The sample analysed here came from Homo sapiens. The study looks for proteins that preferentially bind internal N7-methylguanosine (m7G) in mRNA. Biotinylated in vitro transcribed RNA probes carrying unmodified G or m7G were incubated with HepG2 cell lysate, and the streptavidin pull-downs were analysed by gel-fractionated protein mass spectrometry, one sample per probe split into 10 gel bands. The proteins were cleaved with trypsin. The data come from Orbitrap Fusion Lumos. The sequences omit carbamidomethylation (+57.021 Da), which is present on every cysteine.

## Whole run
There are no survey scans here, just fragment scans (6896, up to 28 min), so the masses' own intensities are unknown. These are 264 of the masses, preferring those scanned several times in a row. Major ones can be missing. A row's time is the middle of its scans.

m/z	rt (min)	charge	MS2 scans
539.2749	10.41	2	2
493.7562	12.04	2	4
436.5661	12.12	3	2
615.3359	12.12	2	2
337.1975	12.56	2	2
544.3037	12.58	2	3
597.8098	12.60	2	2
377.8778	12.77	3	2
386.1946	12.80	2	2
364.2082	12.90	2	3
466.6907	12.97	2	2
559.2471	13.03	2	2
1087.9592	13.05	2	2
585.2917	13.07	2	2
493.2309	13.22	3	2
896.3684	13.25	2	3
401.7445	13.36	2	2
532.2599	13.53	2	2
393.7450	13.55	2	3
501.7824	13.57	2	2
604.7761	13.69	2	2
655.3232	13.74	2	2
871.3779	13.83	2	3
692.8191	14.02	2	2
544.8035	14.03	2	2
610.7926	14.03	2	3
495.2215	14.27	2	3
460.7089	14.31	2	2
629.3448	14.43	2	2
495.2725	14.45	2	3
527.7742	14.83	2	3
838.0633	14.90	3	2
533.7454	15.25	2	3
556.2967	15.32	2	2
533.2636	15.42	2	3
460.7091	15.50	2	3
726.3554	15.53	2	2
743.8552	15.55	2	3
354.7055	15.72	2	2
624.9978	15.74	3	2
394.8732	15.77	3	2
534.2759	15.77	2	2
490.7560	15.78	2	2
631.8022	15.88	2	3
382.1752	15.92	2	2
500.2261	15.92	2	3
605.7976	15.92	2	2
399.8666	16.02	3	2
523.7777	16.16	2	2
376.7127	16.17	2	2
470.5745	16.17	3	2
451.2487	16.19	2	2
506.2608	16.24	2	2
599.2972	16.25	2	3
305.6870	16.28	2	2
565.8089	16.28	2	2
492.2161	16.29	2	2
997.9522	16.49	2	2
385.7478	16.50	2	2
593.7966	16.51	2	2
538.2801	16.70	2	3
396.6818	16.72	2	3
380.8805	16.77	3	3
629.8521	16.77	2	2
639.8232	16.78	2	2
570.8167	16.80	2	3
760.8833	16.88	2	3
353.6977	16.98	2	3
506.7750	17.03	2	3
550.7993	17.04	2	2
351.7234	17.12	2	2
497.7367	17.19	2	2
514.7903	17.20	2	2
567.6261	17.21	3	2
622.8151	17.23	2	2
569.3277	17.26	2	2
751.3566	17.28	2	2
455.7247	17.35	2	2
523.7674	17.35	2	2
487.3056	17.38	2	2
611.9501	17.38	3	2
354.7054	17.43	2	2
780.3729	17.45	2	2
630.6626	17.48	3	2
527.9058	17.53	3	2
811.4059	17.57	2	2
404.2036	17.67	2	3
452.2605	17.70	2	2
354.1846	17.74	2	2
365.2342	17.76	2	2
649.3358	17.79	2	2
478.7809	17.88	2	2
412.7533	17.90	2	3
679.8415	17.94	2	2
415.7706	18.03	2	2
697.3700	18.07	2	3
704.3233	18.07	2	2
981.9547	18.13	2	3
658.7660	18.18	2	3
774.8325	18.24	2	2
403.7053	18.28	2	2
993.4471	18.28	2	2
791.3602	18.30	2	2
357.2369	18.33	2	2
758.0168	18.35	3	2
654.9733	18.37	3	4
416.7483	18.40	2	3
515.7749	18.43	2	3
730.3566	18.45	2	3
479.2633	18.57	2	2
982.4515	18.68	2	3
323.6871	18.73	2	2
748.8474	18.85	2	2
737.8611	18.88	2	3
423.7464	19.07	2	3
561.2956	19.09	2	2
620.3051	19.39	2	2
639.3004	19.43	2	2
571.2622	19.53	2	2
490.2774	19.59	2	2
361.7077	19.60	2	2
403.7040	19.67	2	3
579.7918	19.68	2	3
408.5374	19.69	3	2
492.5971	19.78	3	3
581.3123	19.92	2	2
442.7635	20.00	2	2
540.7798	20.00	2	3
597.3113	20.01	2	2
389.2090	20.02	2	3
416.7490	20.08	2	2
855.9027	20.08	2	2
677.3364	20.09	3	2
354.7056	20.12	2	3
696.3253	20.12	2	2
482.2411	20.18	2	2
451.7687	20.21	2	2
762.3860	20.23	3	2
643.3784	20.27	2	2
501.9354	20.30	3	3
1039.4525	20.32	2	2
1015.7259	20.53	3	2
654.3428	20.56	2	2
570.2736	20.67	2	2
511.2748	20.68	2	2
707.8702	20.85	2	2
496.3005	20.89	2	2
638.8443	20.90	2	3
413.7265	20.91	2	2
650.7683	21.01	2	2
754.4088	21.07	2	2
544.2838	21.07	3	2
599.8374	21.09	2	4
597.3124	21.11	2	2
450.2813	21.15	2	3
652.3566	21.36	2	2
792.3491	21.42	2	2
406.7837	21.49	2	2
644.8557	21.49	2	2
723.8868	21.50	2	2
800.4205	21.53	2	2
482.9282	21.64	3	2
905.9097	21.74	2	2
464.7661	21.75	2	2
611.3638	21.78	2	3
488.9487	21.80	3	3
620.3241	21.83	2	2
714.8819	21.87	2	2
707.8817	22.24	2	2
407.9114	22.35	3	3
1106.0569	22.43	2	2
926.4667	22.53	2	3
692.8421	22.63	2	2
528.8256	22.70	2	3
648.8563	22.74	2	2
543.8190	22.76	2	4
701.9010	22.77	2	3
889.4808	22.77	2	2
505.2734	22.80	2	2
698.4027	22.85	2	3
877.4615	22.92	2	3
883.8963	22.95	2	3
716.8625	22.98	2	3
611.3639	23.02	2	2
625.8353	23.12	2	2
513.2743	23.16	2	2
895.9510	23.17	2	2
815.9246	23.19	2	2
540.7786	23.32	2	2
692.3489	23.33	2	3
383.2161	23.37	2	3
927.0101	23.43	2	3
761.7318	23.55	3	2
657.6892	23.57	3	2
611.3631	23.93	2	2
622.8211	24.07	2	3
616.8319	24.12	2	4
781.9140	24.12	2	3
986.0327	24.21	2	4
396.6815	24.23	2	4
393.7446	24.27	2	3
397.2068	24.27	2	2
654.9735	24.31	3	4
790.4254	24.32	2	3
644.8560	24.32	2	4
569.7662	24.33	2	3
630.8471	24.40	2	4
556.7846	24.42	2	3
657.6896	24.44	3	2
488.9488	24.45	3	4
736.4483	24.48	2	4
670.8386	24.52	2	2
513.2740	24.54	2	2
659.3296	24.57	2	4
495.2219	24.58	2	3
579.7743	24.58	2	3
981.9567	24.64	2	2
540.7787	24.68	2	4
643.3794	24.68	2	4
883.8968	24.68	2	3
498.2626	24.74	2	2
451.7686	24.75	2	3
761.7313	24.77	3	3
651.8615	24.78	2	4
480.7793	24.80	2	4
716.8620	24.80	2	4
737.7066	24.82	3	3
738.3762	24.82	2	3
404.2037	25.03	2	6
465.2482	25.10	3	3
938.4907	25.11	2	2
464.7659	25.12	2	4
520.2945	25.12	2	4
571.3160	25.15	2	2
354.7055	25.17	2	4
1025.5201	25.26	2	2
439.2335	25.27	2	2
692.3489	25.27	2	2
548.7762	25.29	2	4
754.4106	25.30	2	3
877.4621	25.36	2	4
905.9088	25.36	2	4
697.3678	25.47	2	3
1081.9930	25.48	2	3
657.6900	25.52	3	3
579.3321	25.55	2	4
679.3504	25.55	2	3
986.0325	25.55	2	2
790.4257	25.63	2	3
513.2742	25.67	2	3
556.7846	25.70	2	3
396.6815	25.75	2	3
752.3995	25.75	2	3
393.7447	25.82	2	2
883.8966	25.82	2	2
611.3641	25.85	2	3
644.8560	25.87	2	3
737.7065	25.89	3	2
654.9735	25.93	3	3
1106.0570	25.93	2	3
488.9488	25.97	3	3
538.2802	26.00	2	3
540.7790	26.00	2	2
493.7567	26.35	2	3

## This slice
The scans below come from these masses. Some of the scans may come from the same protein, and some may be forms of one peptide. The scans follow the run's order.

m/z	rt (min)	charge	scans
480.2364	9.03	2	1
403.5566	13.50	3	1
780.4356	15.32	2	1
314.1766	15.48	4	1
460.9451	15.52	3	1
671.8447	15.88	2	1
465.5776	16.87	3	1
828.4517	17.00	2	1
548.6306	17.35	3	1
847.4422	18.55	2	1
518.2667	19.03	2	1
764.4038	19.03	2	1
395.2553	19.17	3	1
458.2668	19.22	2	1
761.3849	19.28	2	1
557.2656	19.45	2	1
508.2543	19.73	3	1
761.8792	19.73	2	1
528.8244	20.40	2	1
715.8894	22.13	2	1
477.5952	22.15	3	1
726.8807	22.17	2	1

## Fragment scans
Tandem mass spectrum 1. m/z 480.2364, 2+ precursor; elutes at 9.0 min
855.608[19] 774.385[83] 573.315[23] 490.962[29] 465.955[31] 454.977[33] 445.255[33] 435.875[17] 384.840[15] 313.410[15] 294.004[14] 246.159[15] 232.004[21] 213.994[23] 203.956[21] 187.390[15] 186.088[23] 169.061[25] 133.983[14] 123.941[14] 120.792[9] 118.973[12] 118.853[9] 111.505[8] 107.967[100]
Fragment assignments: y2 +AR at 246.159 | y4 +AQ at 445.255 | y5 +Q at 573.315 | y7 +SN at 774.385 | b2 +GQ at 186.088 | b2-NH3 at 169.061
Possible identities:
1. GQSNQAQAR, 99%
From: Insulin-like growth factor 2 mRNA-binding protein 1 (IGF2BP1, Q9NZI8)

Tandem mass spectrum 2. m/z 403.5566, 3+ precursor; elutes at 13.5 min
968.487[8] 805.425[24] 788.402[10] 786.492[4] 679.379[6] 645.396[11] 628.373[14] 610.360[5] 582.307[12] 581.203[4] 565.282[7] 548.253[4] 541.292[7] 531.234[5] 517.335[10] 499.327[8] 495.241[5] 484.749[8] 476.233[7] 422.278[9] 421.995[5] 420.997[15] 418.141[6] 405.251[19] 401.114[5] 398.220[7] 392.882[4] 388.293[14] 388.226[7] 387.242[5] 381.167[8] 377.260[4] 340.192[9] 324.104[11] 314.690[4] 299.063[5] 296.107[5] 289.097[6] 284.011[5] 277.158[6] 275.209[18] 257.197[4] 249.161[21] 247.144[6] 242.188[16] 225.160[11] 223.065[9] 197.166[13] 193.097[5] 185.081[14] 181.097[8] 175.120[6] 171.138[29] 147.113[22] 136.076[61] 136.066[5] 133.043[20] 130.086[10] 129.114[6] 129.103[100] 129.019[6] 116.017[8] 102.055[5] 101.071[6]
Fragment assignments: y1 +R at 175.120 | b2 +KL at 242.188 | b4 +TR at 499.327 | b5 +E at 628.373 | b5++ at 314.690 | b6 +C at 788.402 | b2-NH3 at 225.160 | b5-H2O at 610.360 | imm(E) at 102.055 | imm(R) at 129.114 | imm(C(cam)) at 133.043
Possible identities:
1. KLTRECVFR, 90%
From: Fibroblast growth factor 16 (FGF16, O43320)

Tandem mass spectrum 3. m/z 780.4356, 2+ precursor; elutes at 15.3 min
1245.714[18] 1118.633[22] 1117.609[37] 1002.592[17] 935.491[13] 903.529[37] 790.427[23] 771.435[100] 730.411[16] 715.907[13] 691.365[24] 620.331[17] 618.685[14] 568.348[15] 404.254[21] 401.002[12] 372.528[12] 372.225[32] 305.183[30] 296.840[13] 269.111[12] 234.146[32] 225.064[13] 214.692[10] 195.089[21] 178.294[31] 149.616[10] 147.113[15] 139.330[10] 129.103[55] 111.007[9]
Fragment assignments: y1 +K at 147.113 | y2 +S at 234.146 | y3 +A at 305.183 | y4 +V at 404.254 | y6 +TD at 620.331 | y7 +A at 691.365 | y8 +V at 790.427 | y9 +L at 903.529 | y10 +V at 1002.592 | y11 +D at 1117.609 | y12 +K at 1245.714 | y14++ +GK at 715.907 | y1-H2O at 129.103 | prec-H2O++ at 771.435 | int(KKD) at 372.225
Possible identities:
1. EGKKDVLVATDVASK, 99%
From: Probable ATP-dependent RNA helicase DDX41 (DDX41, Q9UJV9)

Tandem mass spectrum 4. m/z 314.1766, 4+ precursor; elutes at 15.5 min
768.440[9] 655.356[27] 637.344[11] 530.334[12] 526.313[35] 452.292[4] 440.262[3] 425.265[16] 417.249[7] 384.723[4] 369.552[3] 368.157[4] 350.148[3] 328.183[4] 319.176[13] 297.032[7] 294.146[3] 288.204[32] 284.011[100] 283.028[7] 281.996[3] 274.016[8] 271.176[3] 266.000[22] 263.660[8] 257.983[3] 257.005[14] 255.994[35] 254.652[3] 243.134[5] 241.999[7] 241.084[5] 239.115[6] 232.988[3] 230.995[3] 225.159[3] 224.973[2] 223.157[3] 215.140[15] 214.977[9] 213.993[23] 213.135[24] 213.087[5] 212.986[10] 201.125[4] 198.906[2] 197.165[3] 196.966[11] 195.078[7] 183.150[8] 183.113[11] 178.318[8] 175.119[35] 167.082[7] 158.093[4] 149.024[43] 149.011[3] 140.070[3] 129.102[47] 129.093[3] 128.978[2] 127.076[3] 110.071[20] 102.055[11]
Fragment assignments: y1 +R at 175.119 | y2 +I at 288.204 | y3 +H at 425.265 | y3++ at 213.135 | y4 +T at 526.313 | y4++ at 263.660 | y5 +E at 655.356 | y5++ at 328.183 | y6 +L at 768.440 | y6++ at 384.723 | y1-NH3 at 158.093 | y2-NH3 at 271.176 | y4-H2O++ at 254.652 | y5-H2O at 637.344 | y5-H2O++ at 319.176 | y7-NH3++ at 440.262 | b2-H2O at 241.084 | a1 at 102.055 | int(ETH-H2O) at 350.148 | int(ETH) at 368.157 | imm(H) at 110.071
Possible identities:
1. EEVKLETHIR, 99%
From: Insulin-like growth factor 2 mRNA-binding protein 1 (IGF2BP1, Q9NZI8)

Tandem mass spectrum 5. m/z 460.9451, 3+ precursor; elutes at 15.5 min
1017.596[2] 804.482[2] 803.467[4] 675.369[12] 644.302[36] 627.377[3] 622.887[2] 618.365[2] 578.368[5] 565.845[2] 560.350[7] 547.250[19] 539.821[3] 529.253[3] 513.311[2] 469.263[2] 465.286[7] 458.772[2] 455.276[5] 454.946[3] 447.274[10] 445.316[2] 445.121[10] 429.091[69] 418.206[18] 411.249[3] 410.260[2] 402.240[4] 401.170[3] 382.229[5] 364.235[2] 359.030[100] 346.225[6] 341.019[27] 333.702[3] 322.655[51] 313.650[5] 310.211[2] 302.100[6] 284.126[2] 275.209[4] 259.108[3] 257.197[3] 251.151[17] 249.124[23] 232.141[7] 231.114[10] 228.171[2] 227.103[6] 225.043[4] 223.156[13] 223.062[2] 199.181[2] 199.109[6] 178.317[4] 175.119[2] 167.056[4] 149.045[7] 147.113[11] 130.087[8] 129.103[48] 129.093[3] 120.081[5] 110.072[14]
Fragment assignments: y1 +K at 147.113 | y2 +K at 275.209 | y4 +AV at 445.316 | y6 +DD at 675.369 | y7 +K at 803.467 | y7++ at 402.240 | y9 +TL at 1017.596 | y10++ +L at 565.845 | b2 +HL at 251.151 | b3 +L at 364.235 | b4 +T at 465.286 | b5 +L at 578.368 | b7++ +KD at 411.249 | y1-H2O at 129.103 | y1-NH3 at 130.087 | y2-H2O at 257.197 | b3-H2O at 346.225 | b4-H2O at 447.274 | prec-H2O+++ at 454.946 | prec-NH3+++ at 455.276 | int(DDA) at 302.100 | int(DDAV) at 401.170 | imm(H) at 110.072
Possible identities:
1. HLLTLKDDAVKK, 99%
From: Something about silencing protein 10 (UTP3, Q9NQZ2)

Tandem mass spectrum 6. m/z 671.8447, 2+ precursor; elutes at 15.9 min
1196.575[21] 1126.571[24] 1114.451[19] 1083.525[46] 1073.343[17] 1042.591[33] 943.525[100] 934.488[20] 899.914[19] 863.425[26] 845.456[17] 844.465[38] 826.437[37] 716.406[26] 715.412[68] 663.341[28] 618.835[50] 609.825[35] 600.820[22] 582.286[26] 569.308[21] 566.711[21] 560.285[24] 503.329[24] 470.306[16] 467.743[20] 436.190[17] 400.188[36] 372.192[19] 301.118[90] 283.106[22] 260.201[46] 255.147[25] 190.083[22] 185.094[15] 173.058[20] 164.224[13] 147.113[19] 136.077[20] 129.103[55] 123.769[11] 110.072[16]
Fragment assignments: y1 +K at 147.113 | y2 +L at 260.201 | y4 +KD at 503.329 | y6 +PD at 715.412 | y7 +E at 844.465 | y8 +V at 943.525 | y9 +V at 1042.591 | b2 +N[Deamidated]G at 173.058 | b3 +Q at 301.118 | b4 +V at 400.188 | b10 at 1083.525 | b11 +L at 1196.575 | y1-H2O at 129.103 | y7-H2O at 826.437 | b3-H2O at 283.106 | a4 at 372.192 | prec-NH3++ at 663.341
Possible identities:
1. N[Deamidated]GQVVEPDKDLK, 98%
From: Zinc finger CCCH domain-containing protein 7B (ZC3H7B, Q9UGR2)

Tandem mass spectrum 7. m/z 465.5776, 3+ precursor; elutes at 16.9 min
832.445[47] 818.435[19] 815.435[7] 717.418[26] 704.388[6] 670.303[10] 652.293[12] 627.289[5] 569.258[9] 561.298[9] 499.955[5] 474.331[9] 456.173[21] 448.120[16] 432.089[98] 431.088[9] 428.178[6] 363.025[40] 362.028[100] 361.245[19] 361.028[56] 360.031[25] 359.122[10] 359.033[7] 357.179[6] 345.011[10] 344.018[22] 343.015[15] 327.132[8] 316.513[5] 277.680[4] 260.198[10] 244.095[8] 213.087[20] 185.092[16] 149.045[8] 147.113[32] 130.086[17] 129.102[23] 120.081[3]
Fragment assignments: no assignments
Possible identities: unidentified

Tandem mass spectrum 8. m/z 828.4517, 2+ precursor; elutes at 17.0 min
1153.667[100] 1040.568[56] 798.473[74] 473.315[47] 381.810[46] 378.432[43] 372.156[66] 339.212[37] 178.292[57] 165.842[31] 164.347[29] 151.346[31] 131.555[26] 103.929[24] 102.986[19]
Fragment assignments: y4 at 473.315 | y7 +PVE at 798.473 | y9 +QN at 1040.568 | y10 +I at 1153.667 | b4-H2O at 372.156
Possible identities:
1. NSSTIIQNPVETPKK, 90%
From: Coilin (COIL, P38432)

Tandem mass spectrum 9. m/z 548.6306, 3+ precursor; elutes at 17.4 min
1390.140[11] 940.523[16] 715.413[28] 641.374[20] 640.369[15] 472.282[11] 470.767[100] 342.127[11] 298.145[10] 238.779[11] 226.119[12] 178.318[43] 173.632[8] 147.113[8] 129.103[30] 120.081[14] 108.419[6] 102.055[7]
Fragment assignments: no assignments
Possible identities: not identified

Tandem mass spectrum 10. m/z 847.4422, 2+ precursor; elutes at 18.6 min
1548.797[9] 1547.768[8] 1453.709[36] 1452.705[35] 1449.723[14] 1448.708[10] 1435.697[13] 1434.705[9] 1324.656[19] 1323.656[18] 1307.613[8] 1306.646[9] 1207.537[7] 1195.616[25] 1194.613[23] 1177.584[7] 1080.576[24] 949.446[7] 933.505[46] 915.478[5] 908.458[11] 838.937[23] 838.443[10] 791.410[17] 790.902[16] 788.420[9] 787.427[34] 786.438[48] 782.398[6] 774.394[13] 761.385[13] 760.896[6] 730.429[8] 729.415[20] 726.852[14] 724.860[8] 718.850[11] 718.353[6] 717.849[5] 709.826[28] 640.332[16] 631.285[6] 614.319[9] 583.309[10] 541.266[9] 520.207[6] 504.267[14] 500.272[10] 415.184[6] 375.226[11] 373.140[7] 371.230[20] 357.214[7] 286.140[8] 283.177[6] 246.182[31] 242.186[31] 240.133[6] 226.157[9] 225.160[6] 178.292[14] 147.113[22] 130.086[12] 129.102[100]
Fragment assignments: y1 +K at 147.113 | y2 +V at 246.182 | y3 +E at 375.226 | y4 +E at 504.267 | y6 +PK at 729.415 | y7 +G at 786.438 | y8 +F at 933.505 | y9 +F at 1080.576 | y10 +N at 1194.613 | y11 +E at 1323.656 | y12 +E at 1452.705 | y12++ at 726.852 | y13++ +K at 790.902 | b2 +LK at 242.186 | b3 +E at 371.230 | b4 +E at 500.272 | b5 +N at 614.319 | b6 +F at 761.385 | b7 +F at 908.458 | b12 at 1448.708 | b12++ at 724.860 | b13 +V at 1547.768 | b13++ at 774.394 | y1-H2O at 129.102 | y1-NH3 at 130.086 | y3-H2O at 357.214 | y10-NH3 at 1177.584 | y11-NH3 at 1306.646 | y12-H2O at 1434.705 | y12-H2O++ at 717.849 | y13-NH3++ at 782.398 | b2-NH3 at 225.160 | prec-H2O++ at 838.443 | prec-NH3++ at 838.937 | int(PK) at 226.157 | int(GPK) at 283.177 | int(EENF) at 520.207 | int(PKEEV) at 583.309 | y12-H2O++ isotope at 718.353 | y13++ isotope at 791.410 | y10 isotope at 1195.616 | y11 isotope at 1324.656 | y12-H2O isotope at 1435.697 | b12 isotope at 1449.723 | y12 isotope at 1453.709
Possible identities:
1. LKEENFFGPKEEVK, 99%
From: Insulin-like growth factor 2 mRNA-binding protein 1 (IGF2BP1, Q9NZI8)

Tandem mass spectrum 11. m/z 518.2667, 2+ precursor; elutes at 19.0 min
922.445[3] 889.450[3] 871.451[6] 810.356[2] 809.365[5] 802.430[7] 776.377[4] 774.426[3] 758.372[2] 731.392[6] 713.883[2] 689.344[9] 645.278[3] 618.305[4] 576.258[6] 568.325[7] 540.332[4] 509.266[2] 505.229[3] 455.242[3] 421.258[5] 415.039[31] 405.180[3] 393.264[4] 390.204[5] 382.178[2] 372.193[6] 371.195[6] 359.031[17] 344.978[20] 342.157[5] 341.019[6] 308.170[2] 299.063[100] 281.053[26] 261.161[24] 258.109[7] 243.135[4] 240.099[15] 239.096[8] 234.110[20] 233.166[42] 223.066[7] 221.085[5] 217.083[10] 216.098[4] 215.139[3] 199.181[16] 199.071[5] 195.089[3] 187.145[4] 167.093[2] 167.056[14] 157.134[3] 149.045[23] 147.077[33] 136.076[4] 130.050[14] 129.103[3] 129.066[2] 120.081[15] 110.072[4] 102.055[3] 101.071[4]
Fragment assignments: y1 +Q at 147.077 | y2 +S at 234.110 | y7 at 809.365 | y7++ at 405.180 | y8 +I at 922.445 | b4 at 421.258 | b5 +F at 568.325 | b6 +Y at 731.392 | b7 +A at 802.430 | b8 +S at 889.450 | y1-H2O at 129.066 | y1-NH3 at 130.050 | y2-H2O at 216.098 | y2-NH3 at 217.083 | b8-H2O at 871.451 | a2 at 199.181 | a4 at 393.264 | a5 at 540.332 | prec-H2O++ at 509.266 | int(GHF) at 342.157 | int(FYA) at 382.178 | int(IGHF) at 455.242 | imm(Q) at 101.071 | imm(H) at 110.072 | imm(F) at 120.081 | imm(Y) at 136.076
Possible identities:
1. IIGHFYASQ, 99%
From: Insulin-like growth factor 2 mRNA-binding protein 1 (IGF2BP1, Q9NZI8)

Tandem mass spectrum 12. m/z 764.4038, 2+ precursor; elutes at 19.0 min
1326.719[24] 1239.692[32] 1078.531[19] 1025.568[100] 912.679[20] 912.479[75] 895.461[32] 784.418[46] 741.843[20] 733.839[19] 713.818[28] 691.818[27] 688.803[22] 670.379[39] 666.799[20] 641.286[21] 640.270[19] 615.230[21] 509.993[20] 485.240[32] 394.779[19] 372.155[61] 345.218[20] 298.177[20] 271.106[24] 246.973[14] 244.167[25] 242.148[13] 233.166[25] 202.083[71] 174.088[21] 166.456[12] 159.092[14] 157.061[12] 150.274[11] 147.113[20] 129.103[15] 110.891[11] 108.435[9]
Compared with scan 8, the neutral mass is about 128.10 Da lighter. Shifted by that mass: that scan's y4 to 345.218 (y3 here), y7 to 670.379 (y6 here), y9 to 912.479 (y8 here), y10 to 1025.568 (y9 here).
Fragment assignments: y1 +K at 147.113 | y2 +P at 244.167 | y3 +T at 345.218 | y6 +PVE at 670.379 | y7 +N at 784.418 | y8 +Q at 912.479 | y9 +I at 1025.568 | y11 +TI at 1239.692 | y12 +S at 1326.719 | b2 +NS at 202.083 | y1-H2O at 129.103 | y8-NH3 at 895.461 | b3-H2O at 271.106 | b4-H2O at 372.155 | b5-H2O at 485.240 | a2 at 174.088 | int(IQ) at 242.148
Possible identities:
1. NSSTIIQNPVETPK, 99%
From: Coilin (COIL, P38432)

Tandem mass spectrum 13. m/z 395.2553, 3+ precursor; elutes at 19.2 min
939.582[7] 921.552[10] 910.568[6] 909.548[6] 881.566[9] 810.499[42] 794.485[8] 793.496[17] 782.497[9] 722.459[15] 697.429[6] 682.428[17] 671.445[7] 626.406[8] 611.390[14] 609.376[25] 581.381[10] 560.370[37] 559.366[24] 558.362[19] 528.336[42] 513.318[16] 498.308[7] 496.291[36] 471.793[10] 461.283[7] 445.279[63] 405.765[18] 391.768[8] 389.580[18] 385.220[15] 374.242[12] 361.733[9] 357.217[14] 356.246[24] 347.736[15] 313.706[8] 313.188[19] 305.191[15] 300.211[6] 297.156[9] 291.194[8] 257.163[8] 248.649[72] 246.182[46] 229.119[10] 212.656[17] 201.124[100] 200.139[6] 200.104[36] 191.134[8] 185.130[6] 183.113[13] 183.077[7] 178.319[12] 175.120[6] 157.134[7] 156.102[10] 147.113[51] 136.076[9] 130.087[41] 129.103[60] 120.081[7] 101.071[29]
Fragment assignments: y1 +K at 147.113 | y2 +V at 246.182 | y3 +Q at 374.242 | y4 +A at 445.279 | y5 +L at 558.362 | y6 +I at 671.445 | y8++ +RD at 471.793 | y9++ +I at 528.336 | b4 at 513.318 | b4++ at 257.163 | b5 +I at 626.406 | b5++ at 313.706 | b7++ +LA at 405.765 | y1-H2O at 129.103 | y1-NH3 at 130.087 | y3-NH3 at 357.217 | b3-NH3++ at 191.134 | b4-NH3 at 496.291 | b4-NH3++ at 248.649 | b5-NH3 at 609.376 | b5-NH3++ at 305.191 | b6-NH3 at 722.459 | b6-NH3++ at 361.733 | b7-NH3 at 793.496 | b8-NH3 at 921.552 | b8-NH3++ at 461.283 | prec-NH3+++ at 389.580 | int(LA-CO) at 157.134 | int(LA) at 185.130 | int(AQ) at 200.104 | int(DI-CO) at 201.124 | int(DI) at 229.119 | int(LAQ) at 313.188 | int(IRD) at 385.220 | int(IRDI) at 498.308 | imm(Q) at 101.071
Possible identities:
1. KIRDILAQVK, 99%
From: Insulin-like growth factor 2 mRNA-binding protein 1 (IGF2BP1, Q9NZI8)

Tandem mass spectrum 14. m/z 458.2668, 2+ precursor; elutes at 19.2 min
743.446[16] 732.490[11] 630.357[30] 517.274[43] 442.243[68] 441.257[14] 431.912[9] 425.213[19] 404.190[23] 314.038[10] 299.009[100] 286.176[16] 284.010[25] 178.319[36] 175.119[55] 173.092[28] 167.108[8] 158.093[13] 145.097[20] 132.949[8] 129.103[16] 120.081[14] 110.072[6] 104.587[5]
Fragment assignments: y1 +R at 175.119 | y4 +GGD at 404.190 | y5 +L at 517.274 | y6 +I at 630.357 | y7 +L at 743.446 | b2 +TA at 173.092 | b3 +L at 286.176 | y1-NH3 at 158.093 | a2 at 145.097
Possible identities:
1. TALILGGDR, 99%
From: ATP-dependent RNA helicase DDX54 (DDX54, Q8TDD1)

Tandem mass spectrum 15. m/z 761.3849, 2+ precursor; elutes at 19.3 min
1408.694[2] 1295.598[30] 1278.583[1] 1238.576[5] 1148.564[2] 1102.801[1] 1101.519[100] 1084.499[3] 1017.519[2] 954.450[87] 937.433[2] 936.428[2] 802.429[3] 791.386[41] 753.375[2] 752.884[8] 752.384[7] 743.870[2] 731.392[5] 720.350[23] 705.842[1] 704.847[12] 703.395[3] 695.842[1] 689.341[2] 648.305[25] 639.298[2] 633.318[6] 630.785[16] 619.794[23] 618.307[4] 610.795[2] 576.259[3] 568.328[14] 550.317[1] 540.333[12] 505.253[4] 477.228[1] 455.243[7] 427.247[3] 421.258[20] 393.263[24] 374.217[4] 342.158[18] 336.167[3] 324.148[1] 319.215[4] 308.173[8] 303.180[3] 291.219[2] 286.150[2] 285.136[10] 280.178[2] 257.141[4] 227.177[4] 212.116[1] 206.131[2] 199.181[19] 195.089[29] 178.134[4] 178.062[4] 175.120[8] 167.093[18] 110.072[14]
Compared with scan 11, this peptide measures about 486.24 Da heavier. The peaks in common include scan 11's b4, b5, b6 and b7. Shifted by that mass, divided by the ion's charge: that scan's y1 to 633.318 (y5 here), y2 to 720.350 (y6 here), y7 to 1295.598 (y11 here), y7++ to 648.305 (y11++ here), y8 to 1408.694 (y12 here).
Fragment assignments: y1 +R at 175.120 | y2 +Q at 303.180 | y3 +A at 374.217 | y4 +M at 505.253 | y5 +Q at 633.318 | y6 +S at 720.350 | y7 +A at 791.386 | y8 +Y at 954.450 | y9 +F at 1101.519 | y10 +H at 1238.576 | y10++ at 619.794 | y11 +G at 1295.598 | y11++ at 648.305 | y12 +I at 1408.694 | y12++ at 704.847 | b2 +II at 227.177 | b4 +GH at 421.258 | b5 +F at 568.328 | b6 +Y at 731.392 | b7 +A at 802.429 | b9 +SQ at 1017.519 | b10 +M at 1148.564 | y2-NH3 at 286.150 | y8-NH3 at 937.433 | y9-NH3 at 1084.499 | y10-H2O++ at 610.795 | y11-NH3 at 1278.583 | y11-H2O++ at 639.298 | y12-H2O++ at 695.842 | b5-H2O at 550.317 | a2 at 199.181 | a4 at 393.263 | a5 at 540.333 | a6 at 703.395 | prec-H2O++ at 752.384 | prec-NH3++ at 752.884 | int(GH-CO) at 167.093 | int(GH) at 195.089 | int(HF-CO) at 257.141 | int(HF) at 285.136 | int(IGH) at 308.173 | int(GHF) at 342.158 | int(IGHF) at 455.243 | imm(H) at 110.072
Possible identities:
1. IIGHFYASQMAQR, 99%
From: Insulin-like growth factor 2 mRNA-binding protein 1 (IGF2BP1, Q9NZI8)

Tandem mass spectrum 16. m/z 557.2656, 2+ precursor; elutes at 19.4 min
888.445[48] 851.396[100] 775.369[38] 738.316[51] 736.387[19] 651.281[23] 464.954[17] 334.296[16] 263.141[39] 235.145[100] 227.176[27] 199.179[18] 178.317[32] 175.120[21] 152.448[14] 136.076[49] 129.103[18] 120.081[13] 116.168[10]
Fragment assignments: y1 +R at 175.120 | y5 at 651.281 | y6 +S at 738.316 | y7 +L at 851.396 | b2 +YV at 263.141 | a2 at 235.145 | imm(Y) at 136.076
Possible identities:
1. YVLSMSEER, 99%
From: Probable ATP-dependent RNA helicase DDX41 (DDX41, Q9UJV9)

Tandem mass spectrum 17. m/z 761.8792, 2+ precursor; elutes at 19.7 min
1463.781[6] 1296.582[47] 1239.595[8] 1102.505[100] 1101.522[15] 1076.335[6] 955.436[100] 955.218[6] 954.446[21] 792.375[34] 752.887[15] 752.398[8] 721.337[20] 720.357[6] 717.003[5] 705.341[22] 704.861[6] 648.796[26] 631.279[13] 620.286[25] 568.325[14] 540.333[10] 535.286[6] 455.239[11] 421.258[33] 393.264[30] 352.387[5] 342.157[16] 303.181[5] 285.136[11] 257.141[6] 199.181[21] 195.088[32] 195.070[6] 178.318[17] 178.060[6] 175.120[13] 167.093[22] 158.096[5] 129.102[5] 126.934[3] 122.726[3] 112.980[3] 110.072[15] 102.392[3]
Relative to scan 15, the neutral mass is about 0.99 Da heavier. Recurring here: scan 15's b4, b5, y1 and y2. Moved by the same mass, divided by the ion's charge: scan 15's y6 to 721.337, y7 to 792.375, y8 to 955.436, y9 to 1102.505, y10++ to 620.286.
Fragment assignments: y1 +R at 175.120 | y2 +Q at 303.181 | y6 at 721.337 | y7 +A at 792.375 | y8 +Y at 955.436 | y9 +F at 1102.505 | y10++ +H at 620.286 | y11 +G at 1296.582 | y11++ at 648.796 | y12++ +I at 705.341 | b4 at 421.258 | b5 +F at 568.325 | y1-NH3 at 158.096 | a2 at 199.181 | a4 at 393.264 | a5 at 540.333 | int(GH-CO) at 167.093 | int(GH) at 195.088 | int(HF-CO) at 257.141 | int(HF) at 285.136 | int(GHF) at 342.157 | imm(H) at 110.072
Possible identities:
1. IIGHFYASQ[Deamidated]MAQR, 80%
2. IIGHFYASQMAQ[Deamidated]R, 10%
Same sequence; the site is what is uncertain.
From: Insulin-like growth factor 2 mRNA-binding protein 1 (IGF2BP1, Q9NZI8)

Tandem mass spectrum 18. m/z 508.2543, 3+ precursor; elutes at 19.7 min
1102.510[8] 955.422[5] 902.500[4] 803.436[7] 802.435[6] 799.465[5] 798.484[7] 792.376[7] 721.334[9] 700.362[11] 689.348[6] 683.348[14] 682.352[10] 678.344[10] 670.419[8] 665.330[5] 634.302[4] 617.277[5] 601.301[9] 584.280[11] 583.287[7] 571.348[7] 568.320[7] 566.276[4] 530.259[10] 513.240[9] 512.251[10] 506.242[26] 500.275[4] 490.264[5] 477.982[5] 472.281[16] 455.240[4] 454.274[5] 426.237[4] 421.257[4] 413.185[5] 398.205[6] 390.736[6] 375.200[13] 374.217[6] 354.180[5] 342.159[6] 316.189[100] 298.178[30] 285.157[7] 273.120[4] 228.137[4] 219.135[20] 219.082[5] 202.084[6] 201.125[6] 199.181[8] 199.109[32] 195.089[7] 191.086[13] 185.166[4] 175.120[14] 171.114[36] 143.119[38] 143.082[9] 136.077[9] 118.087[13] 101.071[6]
Against scan 15, the neutral mass is about 0.99 Da heavier. Recurring here: scan 15's b4, b5, b7 and y1. Moved by the same mass: that scan's y3 to 375.200, y4 to 506.242, y5 to 634.302, y6 to 721.334, y7 to 792.376.
Fragment assignments: y1 +R at 175.120 | y3 +AQ[Deamidated] at 375.200 | y4 +M at 506.242 | y5 +Q at 634.302 | y6 +S at 721.334 | y7 +A at 792.376 | y8 +Y at 955.422 | y9 +F at 1102.510 | b4 at 421.257 | b5 +F at 568.320 | b7 +YA at 802.435 | y5-NH3 at 617.277 | b10-NH3++ at 566.276 | b11-H2O++ at 601.301 | a2 at 199.181 | imm(Q) at 101.071 | imm(Y) at 136.077
Possible identities:
1. IIGHFYASQMAQ[Deamidated]R, 98%
From: Insulin-like growth factor 2 mRNA-binding protein 1 (IGF2BP1, Q9NZI8)

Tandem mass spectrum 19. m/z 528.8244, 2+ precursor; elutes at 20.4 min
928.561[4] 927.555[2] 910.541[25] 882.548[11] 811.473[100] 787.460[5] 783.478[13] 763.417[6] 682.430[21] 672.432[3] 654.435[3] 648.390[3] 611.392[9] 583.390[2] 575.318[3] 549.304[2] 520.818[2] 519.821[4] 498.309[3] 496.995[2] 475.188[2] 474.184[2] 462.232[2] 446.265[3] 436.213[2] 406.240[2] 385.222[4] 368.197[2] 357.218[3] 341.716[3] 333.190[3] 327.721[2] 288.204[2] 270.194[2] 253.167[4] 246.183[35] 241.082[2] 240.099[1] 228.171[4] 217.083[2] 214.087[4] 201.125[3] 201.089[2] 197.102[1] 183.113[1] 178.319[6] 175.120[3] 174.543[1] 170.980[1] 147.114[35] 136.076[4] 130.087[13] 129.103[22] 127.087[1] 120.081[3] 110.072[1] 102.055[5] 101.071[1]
Fragment assignments: y1 +K at 147.114 | y2 +V at 246.183 | y4 +AQ[Deamidated] at 446.265 | y6 +IL at 672.432 | y7 +D at 787.460 | b2 +IR at 270.194 | b3 +D at 385.222 | b4 +I at 498.309 | b5 +L at 611.392 | b6 +A at 682.430 | b6++ at 341.716 | b7 +Q[Deamidated] at 811.473 | b7++ at 406.240 | b8 +V at 910.541 | y1-H2O at 129.103 | y1-NH3 at 130.087 | y2-H2O at 228.171 | y3-H2O at 357.218 | b2-NH3 at 253.167 | b3-NH3 at 368.197 | a6 at 654.435 | a7 at 783.478 | a8 at 882.548 | prec-H2O++ at 519.821 | int(AQ[Deamidated]) at 201.089
Possible identities:
1. IRDILAQ[Deamidated]VK, 99%
From: Insulin-like growth factor 2 mRNA-binding protein 1 (IGF2BP1, Q9NZI8) (or a close relative)

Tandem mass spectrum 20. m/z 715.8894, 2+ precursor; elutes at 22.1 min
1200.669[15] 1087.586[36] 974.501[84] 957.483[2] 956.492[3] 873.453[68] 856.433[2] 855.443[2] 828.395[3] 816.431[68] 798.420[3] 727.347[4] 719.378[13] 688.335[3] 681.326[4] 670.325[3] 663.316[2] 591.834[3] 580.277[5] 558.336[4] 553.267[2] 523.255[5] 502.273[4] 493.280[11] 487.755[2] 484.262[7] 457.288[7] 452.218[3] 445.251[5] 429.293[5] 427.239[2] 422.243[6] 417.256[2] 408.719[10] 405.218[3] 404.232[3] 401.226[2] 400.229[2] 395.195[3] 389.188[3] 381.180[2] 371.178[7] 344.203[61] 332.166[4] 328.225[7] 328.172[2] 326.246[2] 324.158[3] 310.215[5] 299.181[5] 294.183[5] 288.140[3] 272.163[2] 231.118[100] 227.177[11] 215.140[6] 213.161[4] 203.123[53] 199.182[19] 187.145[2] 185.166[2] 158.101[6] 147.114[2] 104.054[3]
Fragment assignments: y1 +K at 147.114 | y2 +F at 294.183 | y3 +Q at 422.243 | y4 +A at 493.280 | y6 +PE at 719.378 | y7 +P at 816.431 | y7++ at 408.719 | y8 +G at 873.453 | y9 +T at 974.501 | y9++ at 487.755 | y10 +I at 1087.586 | y11 +I at 1200.669 | b2 +MV at 231.118 | b3 +I at 344.203 | b4 +I at 457.288 | b5 +T at 558.336 | y3-H2O at 404.232 | y3-NH3 at 405.218 | y7-H2O at 798.420 | y8-H2O at 855.443 | y8-NH3 at 856.433 | y9-H2O at 956.492 | y9-NH3 at 957.483 | y11-H2O++ at 591.834 | a2 at 203.123 | a4 at 429.293 | int(VI-CO) at 185.166 | int(IT-CO) at 187.145 | int(II-CO) at 199.182 | int(VI) at 213.161 | int(IT) at 215.140 | int(II) at 227.177 | int(ITG) at 272.163 | int(IIT-H2O) at 310.215 | int(PPE) at 324.158 | int(VII) at 326.246 | int(IIT) at 328.225 | int(GPPE) at 381.180 | int(PPEA) at 395.195 | int(PPEAQ) at 523.255 | int(PPEAQF) at 670.325 | imm(M) at 104.054
Possible identities:
1. MVIITGPPEAQFK, 99%
From: Insulin-like growth factor 2 mRNA-binding protein 1 (IGF2BP1, Q9NZI8) (or a close relative)

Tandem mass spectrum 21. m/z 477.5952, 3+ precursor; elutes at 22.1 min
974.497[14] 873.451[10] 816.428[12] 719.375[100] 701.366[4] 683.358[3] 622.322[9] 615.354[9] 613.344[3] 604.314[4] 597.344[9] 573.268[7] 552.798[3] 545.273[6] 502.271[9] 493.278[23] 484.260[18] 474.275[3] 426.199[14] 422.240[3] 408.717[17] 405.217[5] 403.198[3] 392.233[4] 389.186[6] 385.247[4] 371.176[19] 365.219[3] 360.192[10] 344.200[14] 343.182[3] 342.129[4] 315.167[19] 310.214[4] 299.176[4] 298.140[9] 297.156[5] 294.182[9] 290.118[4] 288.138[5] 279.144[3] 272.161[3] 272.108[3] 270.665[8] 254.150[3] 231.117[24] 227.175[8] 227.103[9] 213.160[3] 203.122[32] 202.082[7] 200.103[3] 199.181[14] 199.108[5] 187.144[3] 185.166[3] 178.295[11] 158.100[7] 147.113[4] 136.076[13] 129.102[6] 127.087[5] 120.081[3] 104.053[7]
Same neutral mass as scan 20, in a different charge state and at about the same time. Shared peaks include that scan's y2, y3, y4, y6, y7, y7++, y8 and y9.
Fragment assignments: y1 +K at 147.113 | y2 +F at 294.182 | y3 +Q at 422.240 | y4 +A at 493.278 | y5 +E at 622.322 | y6 +P at 719.375 | y6++ at 360.192 | y7 +P at 816.428 | y7++ at 408.717 | y8 +G at 873.451 | y9 +T at 974.497 | b2 +MV at 231.117 | b3 +I at 344.200 | b6 +ITG at 615.354 | y1-H2O at 129.102 | y3-NH3 at 405.217 | y5-H2O at 604.314 | y6-H2O at 701.366 | b6-H2O at 597.344 | a2 at 203.122 | int(VI-CO) at 185.166 | int(PE-CO) at 199.108 | int(II-CO) at 199.181 | int(AQ) at 200.103 | int(VI) at 213.160 | int(PE) at 227.103 | int(II) at 227.175 | int(ITG-H2O) at 254.150 | int(ITG) at 272.161 | int(PEA) at 298.140 | int(IITG) at 385.247 | int(PEAQ) at 426.199 | int(PEAQF) at 573.268 | imm(M) at 104.053 | imm(F) at 120.081
Possible identities:
1. MVIITGPPEAQFK, 99%
From: Insulin-like growth factor 2 mRNA-binding protein 1 (IGF2BP1, Q9NZI8) (or a close relative)

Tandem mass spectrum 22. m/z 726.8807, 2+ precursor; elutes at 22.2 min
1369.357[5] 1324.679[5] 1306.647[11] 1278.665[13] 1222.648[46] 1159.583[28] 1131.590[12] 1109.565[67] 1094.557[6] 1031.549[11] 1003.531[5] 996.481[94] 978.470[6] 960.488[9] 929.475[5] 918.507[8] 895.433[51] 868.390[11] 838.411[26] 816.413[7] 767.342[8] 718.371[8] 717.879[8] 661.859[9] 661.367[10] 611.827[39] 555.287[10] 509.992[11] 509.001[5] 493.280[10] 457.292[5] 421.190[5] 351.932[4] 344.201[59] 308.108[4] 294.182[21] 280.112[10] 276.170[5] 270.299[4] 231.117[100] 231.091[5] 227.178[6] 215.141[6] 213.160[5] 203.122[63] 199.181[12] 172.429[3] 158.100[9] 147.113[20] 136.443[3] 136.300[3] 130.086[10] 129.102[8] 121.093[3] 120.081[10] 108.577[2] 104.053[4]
Against scan 20, this peptide measures about 21.98 Da heavier. Shared peaks include scan 20's b2, b3, y1, y2 and y4. Moved by the same mass: that scan's y7 to 838.411, y8 to 895.433, y9 to 996.481, y10 to 1109.565, y11 to 1222.648.
Fragment assignments: y1 +K at 147.113 | y2 +F at 294.182 | y4 +AQ at 493.280 | y7 +PPE[Cation:Na] at 838.411 | y8 +G at 895.433 | y9 +T at 996.481 | y10 +I at 1109.565 | y10++ at 555.287 | y11 +I at 1222.648 | y11++ at 611.827 | y12++ +V at 661.367 | b2 +MV at 231.117 | b3 +I at 344.201 | b9 at 960.488 | b11 +AQ at 1159.583 | b12 +F at 1306.647 | y1-H2O at 129.102 | y1-NH3 at 130.086 | y2-H2O at 276.170 | y9-H2O at 978.470 | a2 at 203.122 | a11 at 1131.590 | a12 at 1278.665 | prec-H2O++ at 717.879 | prec-NH3++ at 718.371 | int(II-CO) at 199.181 | int(VI) at 213.160 | int(IT) at 215.141 | int(II) at 227.178 | imm(M) at 104.053 | imm(F) at 120.081
Possible identities:
1. MVIITGPPEAQFK plus a sodium ion in place of a proton (+21.982 Da), site not determined, 90%
From: Insulin-like growth factor 2 mRNA-binding protein 1 (IGF2BP1, Q9NZI8) (or a close relative)

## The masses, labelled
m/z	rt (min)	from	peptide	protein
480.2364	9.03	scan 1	GQSNQAQAR	IGF2BP1
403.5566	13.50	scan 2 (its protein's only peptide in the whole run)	KLTRECVFR	FGF16 (rests on one peptide)
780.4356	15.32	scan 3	EGKKDVLVATDVASK	DDX41
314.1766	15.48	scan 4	EEVKLETHIR	IGF2BP1
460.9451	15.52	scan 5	HLLTLKDDAVKK	UTP3
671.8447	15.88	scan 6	N[Deamidated]GQVVEPDKDLK	ZC3H7B
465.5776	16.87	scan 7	unknown	-
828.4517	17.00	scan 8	NSSTIIQNPVETPKK	COIL
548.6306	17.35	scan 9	unknown	-
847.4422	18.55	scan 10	LKEENFFGPKEEVK	IGF2BP1
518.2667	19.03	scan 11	IIGHFYASQ	IGF2BP1
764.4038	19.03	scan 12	NSSTIIQNPVETPK	COIL
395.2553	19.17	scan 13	KIRDILAQVK	IGF2BP1
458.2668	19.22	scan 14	TALILGGDR	DDX54
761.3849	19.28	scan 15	IIGHFYASQMAQR	IGF2BP1
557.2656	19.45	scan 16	YVLSMSEER	DDX41
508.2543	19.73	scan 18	IIGHFYASQMAQ[Deamidated]R	IGF2BP1
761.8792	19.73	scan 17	IIGHFYASQ[Deamidated]MAQR (site uncertain)	IGF2BP1
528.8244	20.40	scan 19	IRDILAQ[Deamidated]VK	IGF2BP1 (or a close relative)
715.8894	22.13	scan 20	MVIITGPPEAQFK	IGF2BP1 (or a close relative)
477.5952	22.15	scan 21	MVIITGPPEAQFK	IGF2BP1 (or a close relative)
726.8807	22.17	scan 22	MVIITGPPEAQFK and a sodium ion in place of a proton (+21.982 Da), position not fixed by the fragments	IGF2BP1 (or a close relative)

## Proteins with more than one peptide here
- Scans 1, 4, 10, 11, 13, 15, 17, 18, 19, 20, 21 and 22: 8 peptides of Insulin-like growth factor 2 mRNA-binding protein 1 (IGF2BP1, Q9NZI8). These scans cover residues 453-465, 474-493, 539-561 and 567-575 of its 577 residues. 2 of the peptides could also come from a close relative.
- Scans 3 and 16: 2 peptides of Probable ATP-dependent RNA helicase DDX41 (DDX41, Q9UJV9). These scans cover residues 151-159 and 480-494 of its 622 residues.
- Scans 8 and 12: 2 peptides of Coilin (COIL, P38432). These scans cover residues 445-459 of its 576 residues.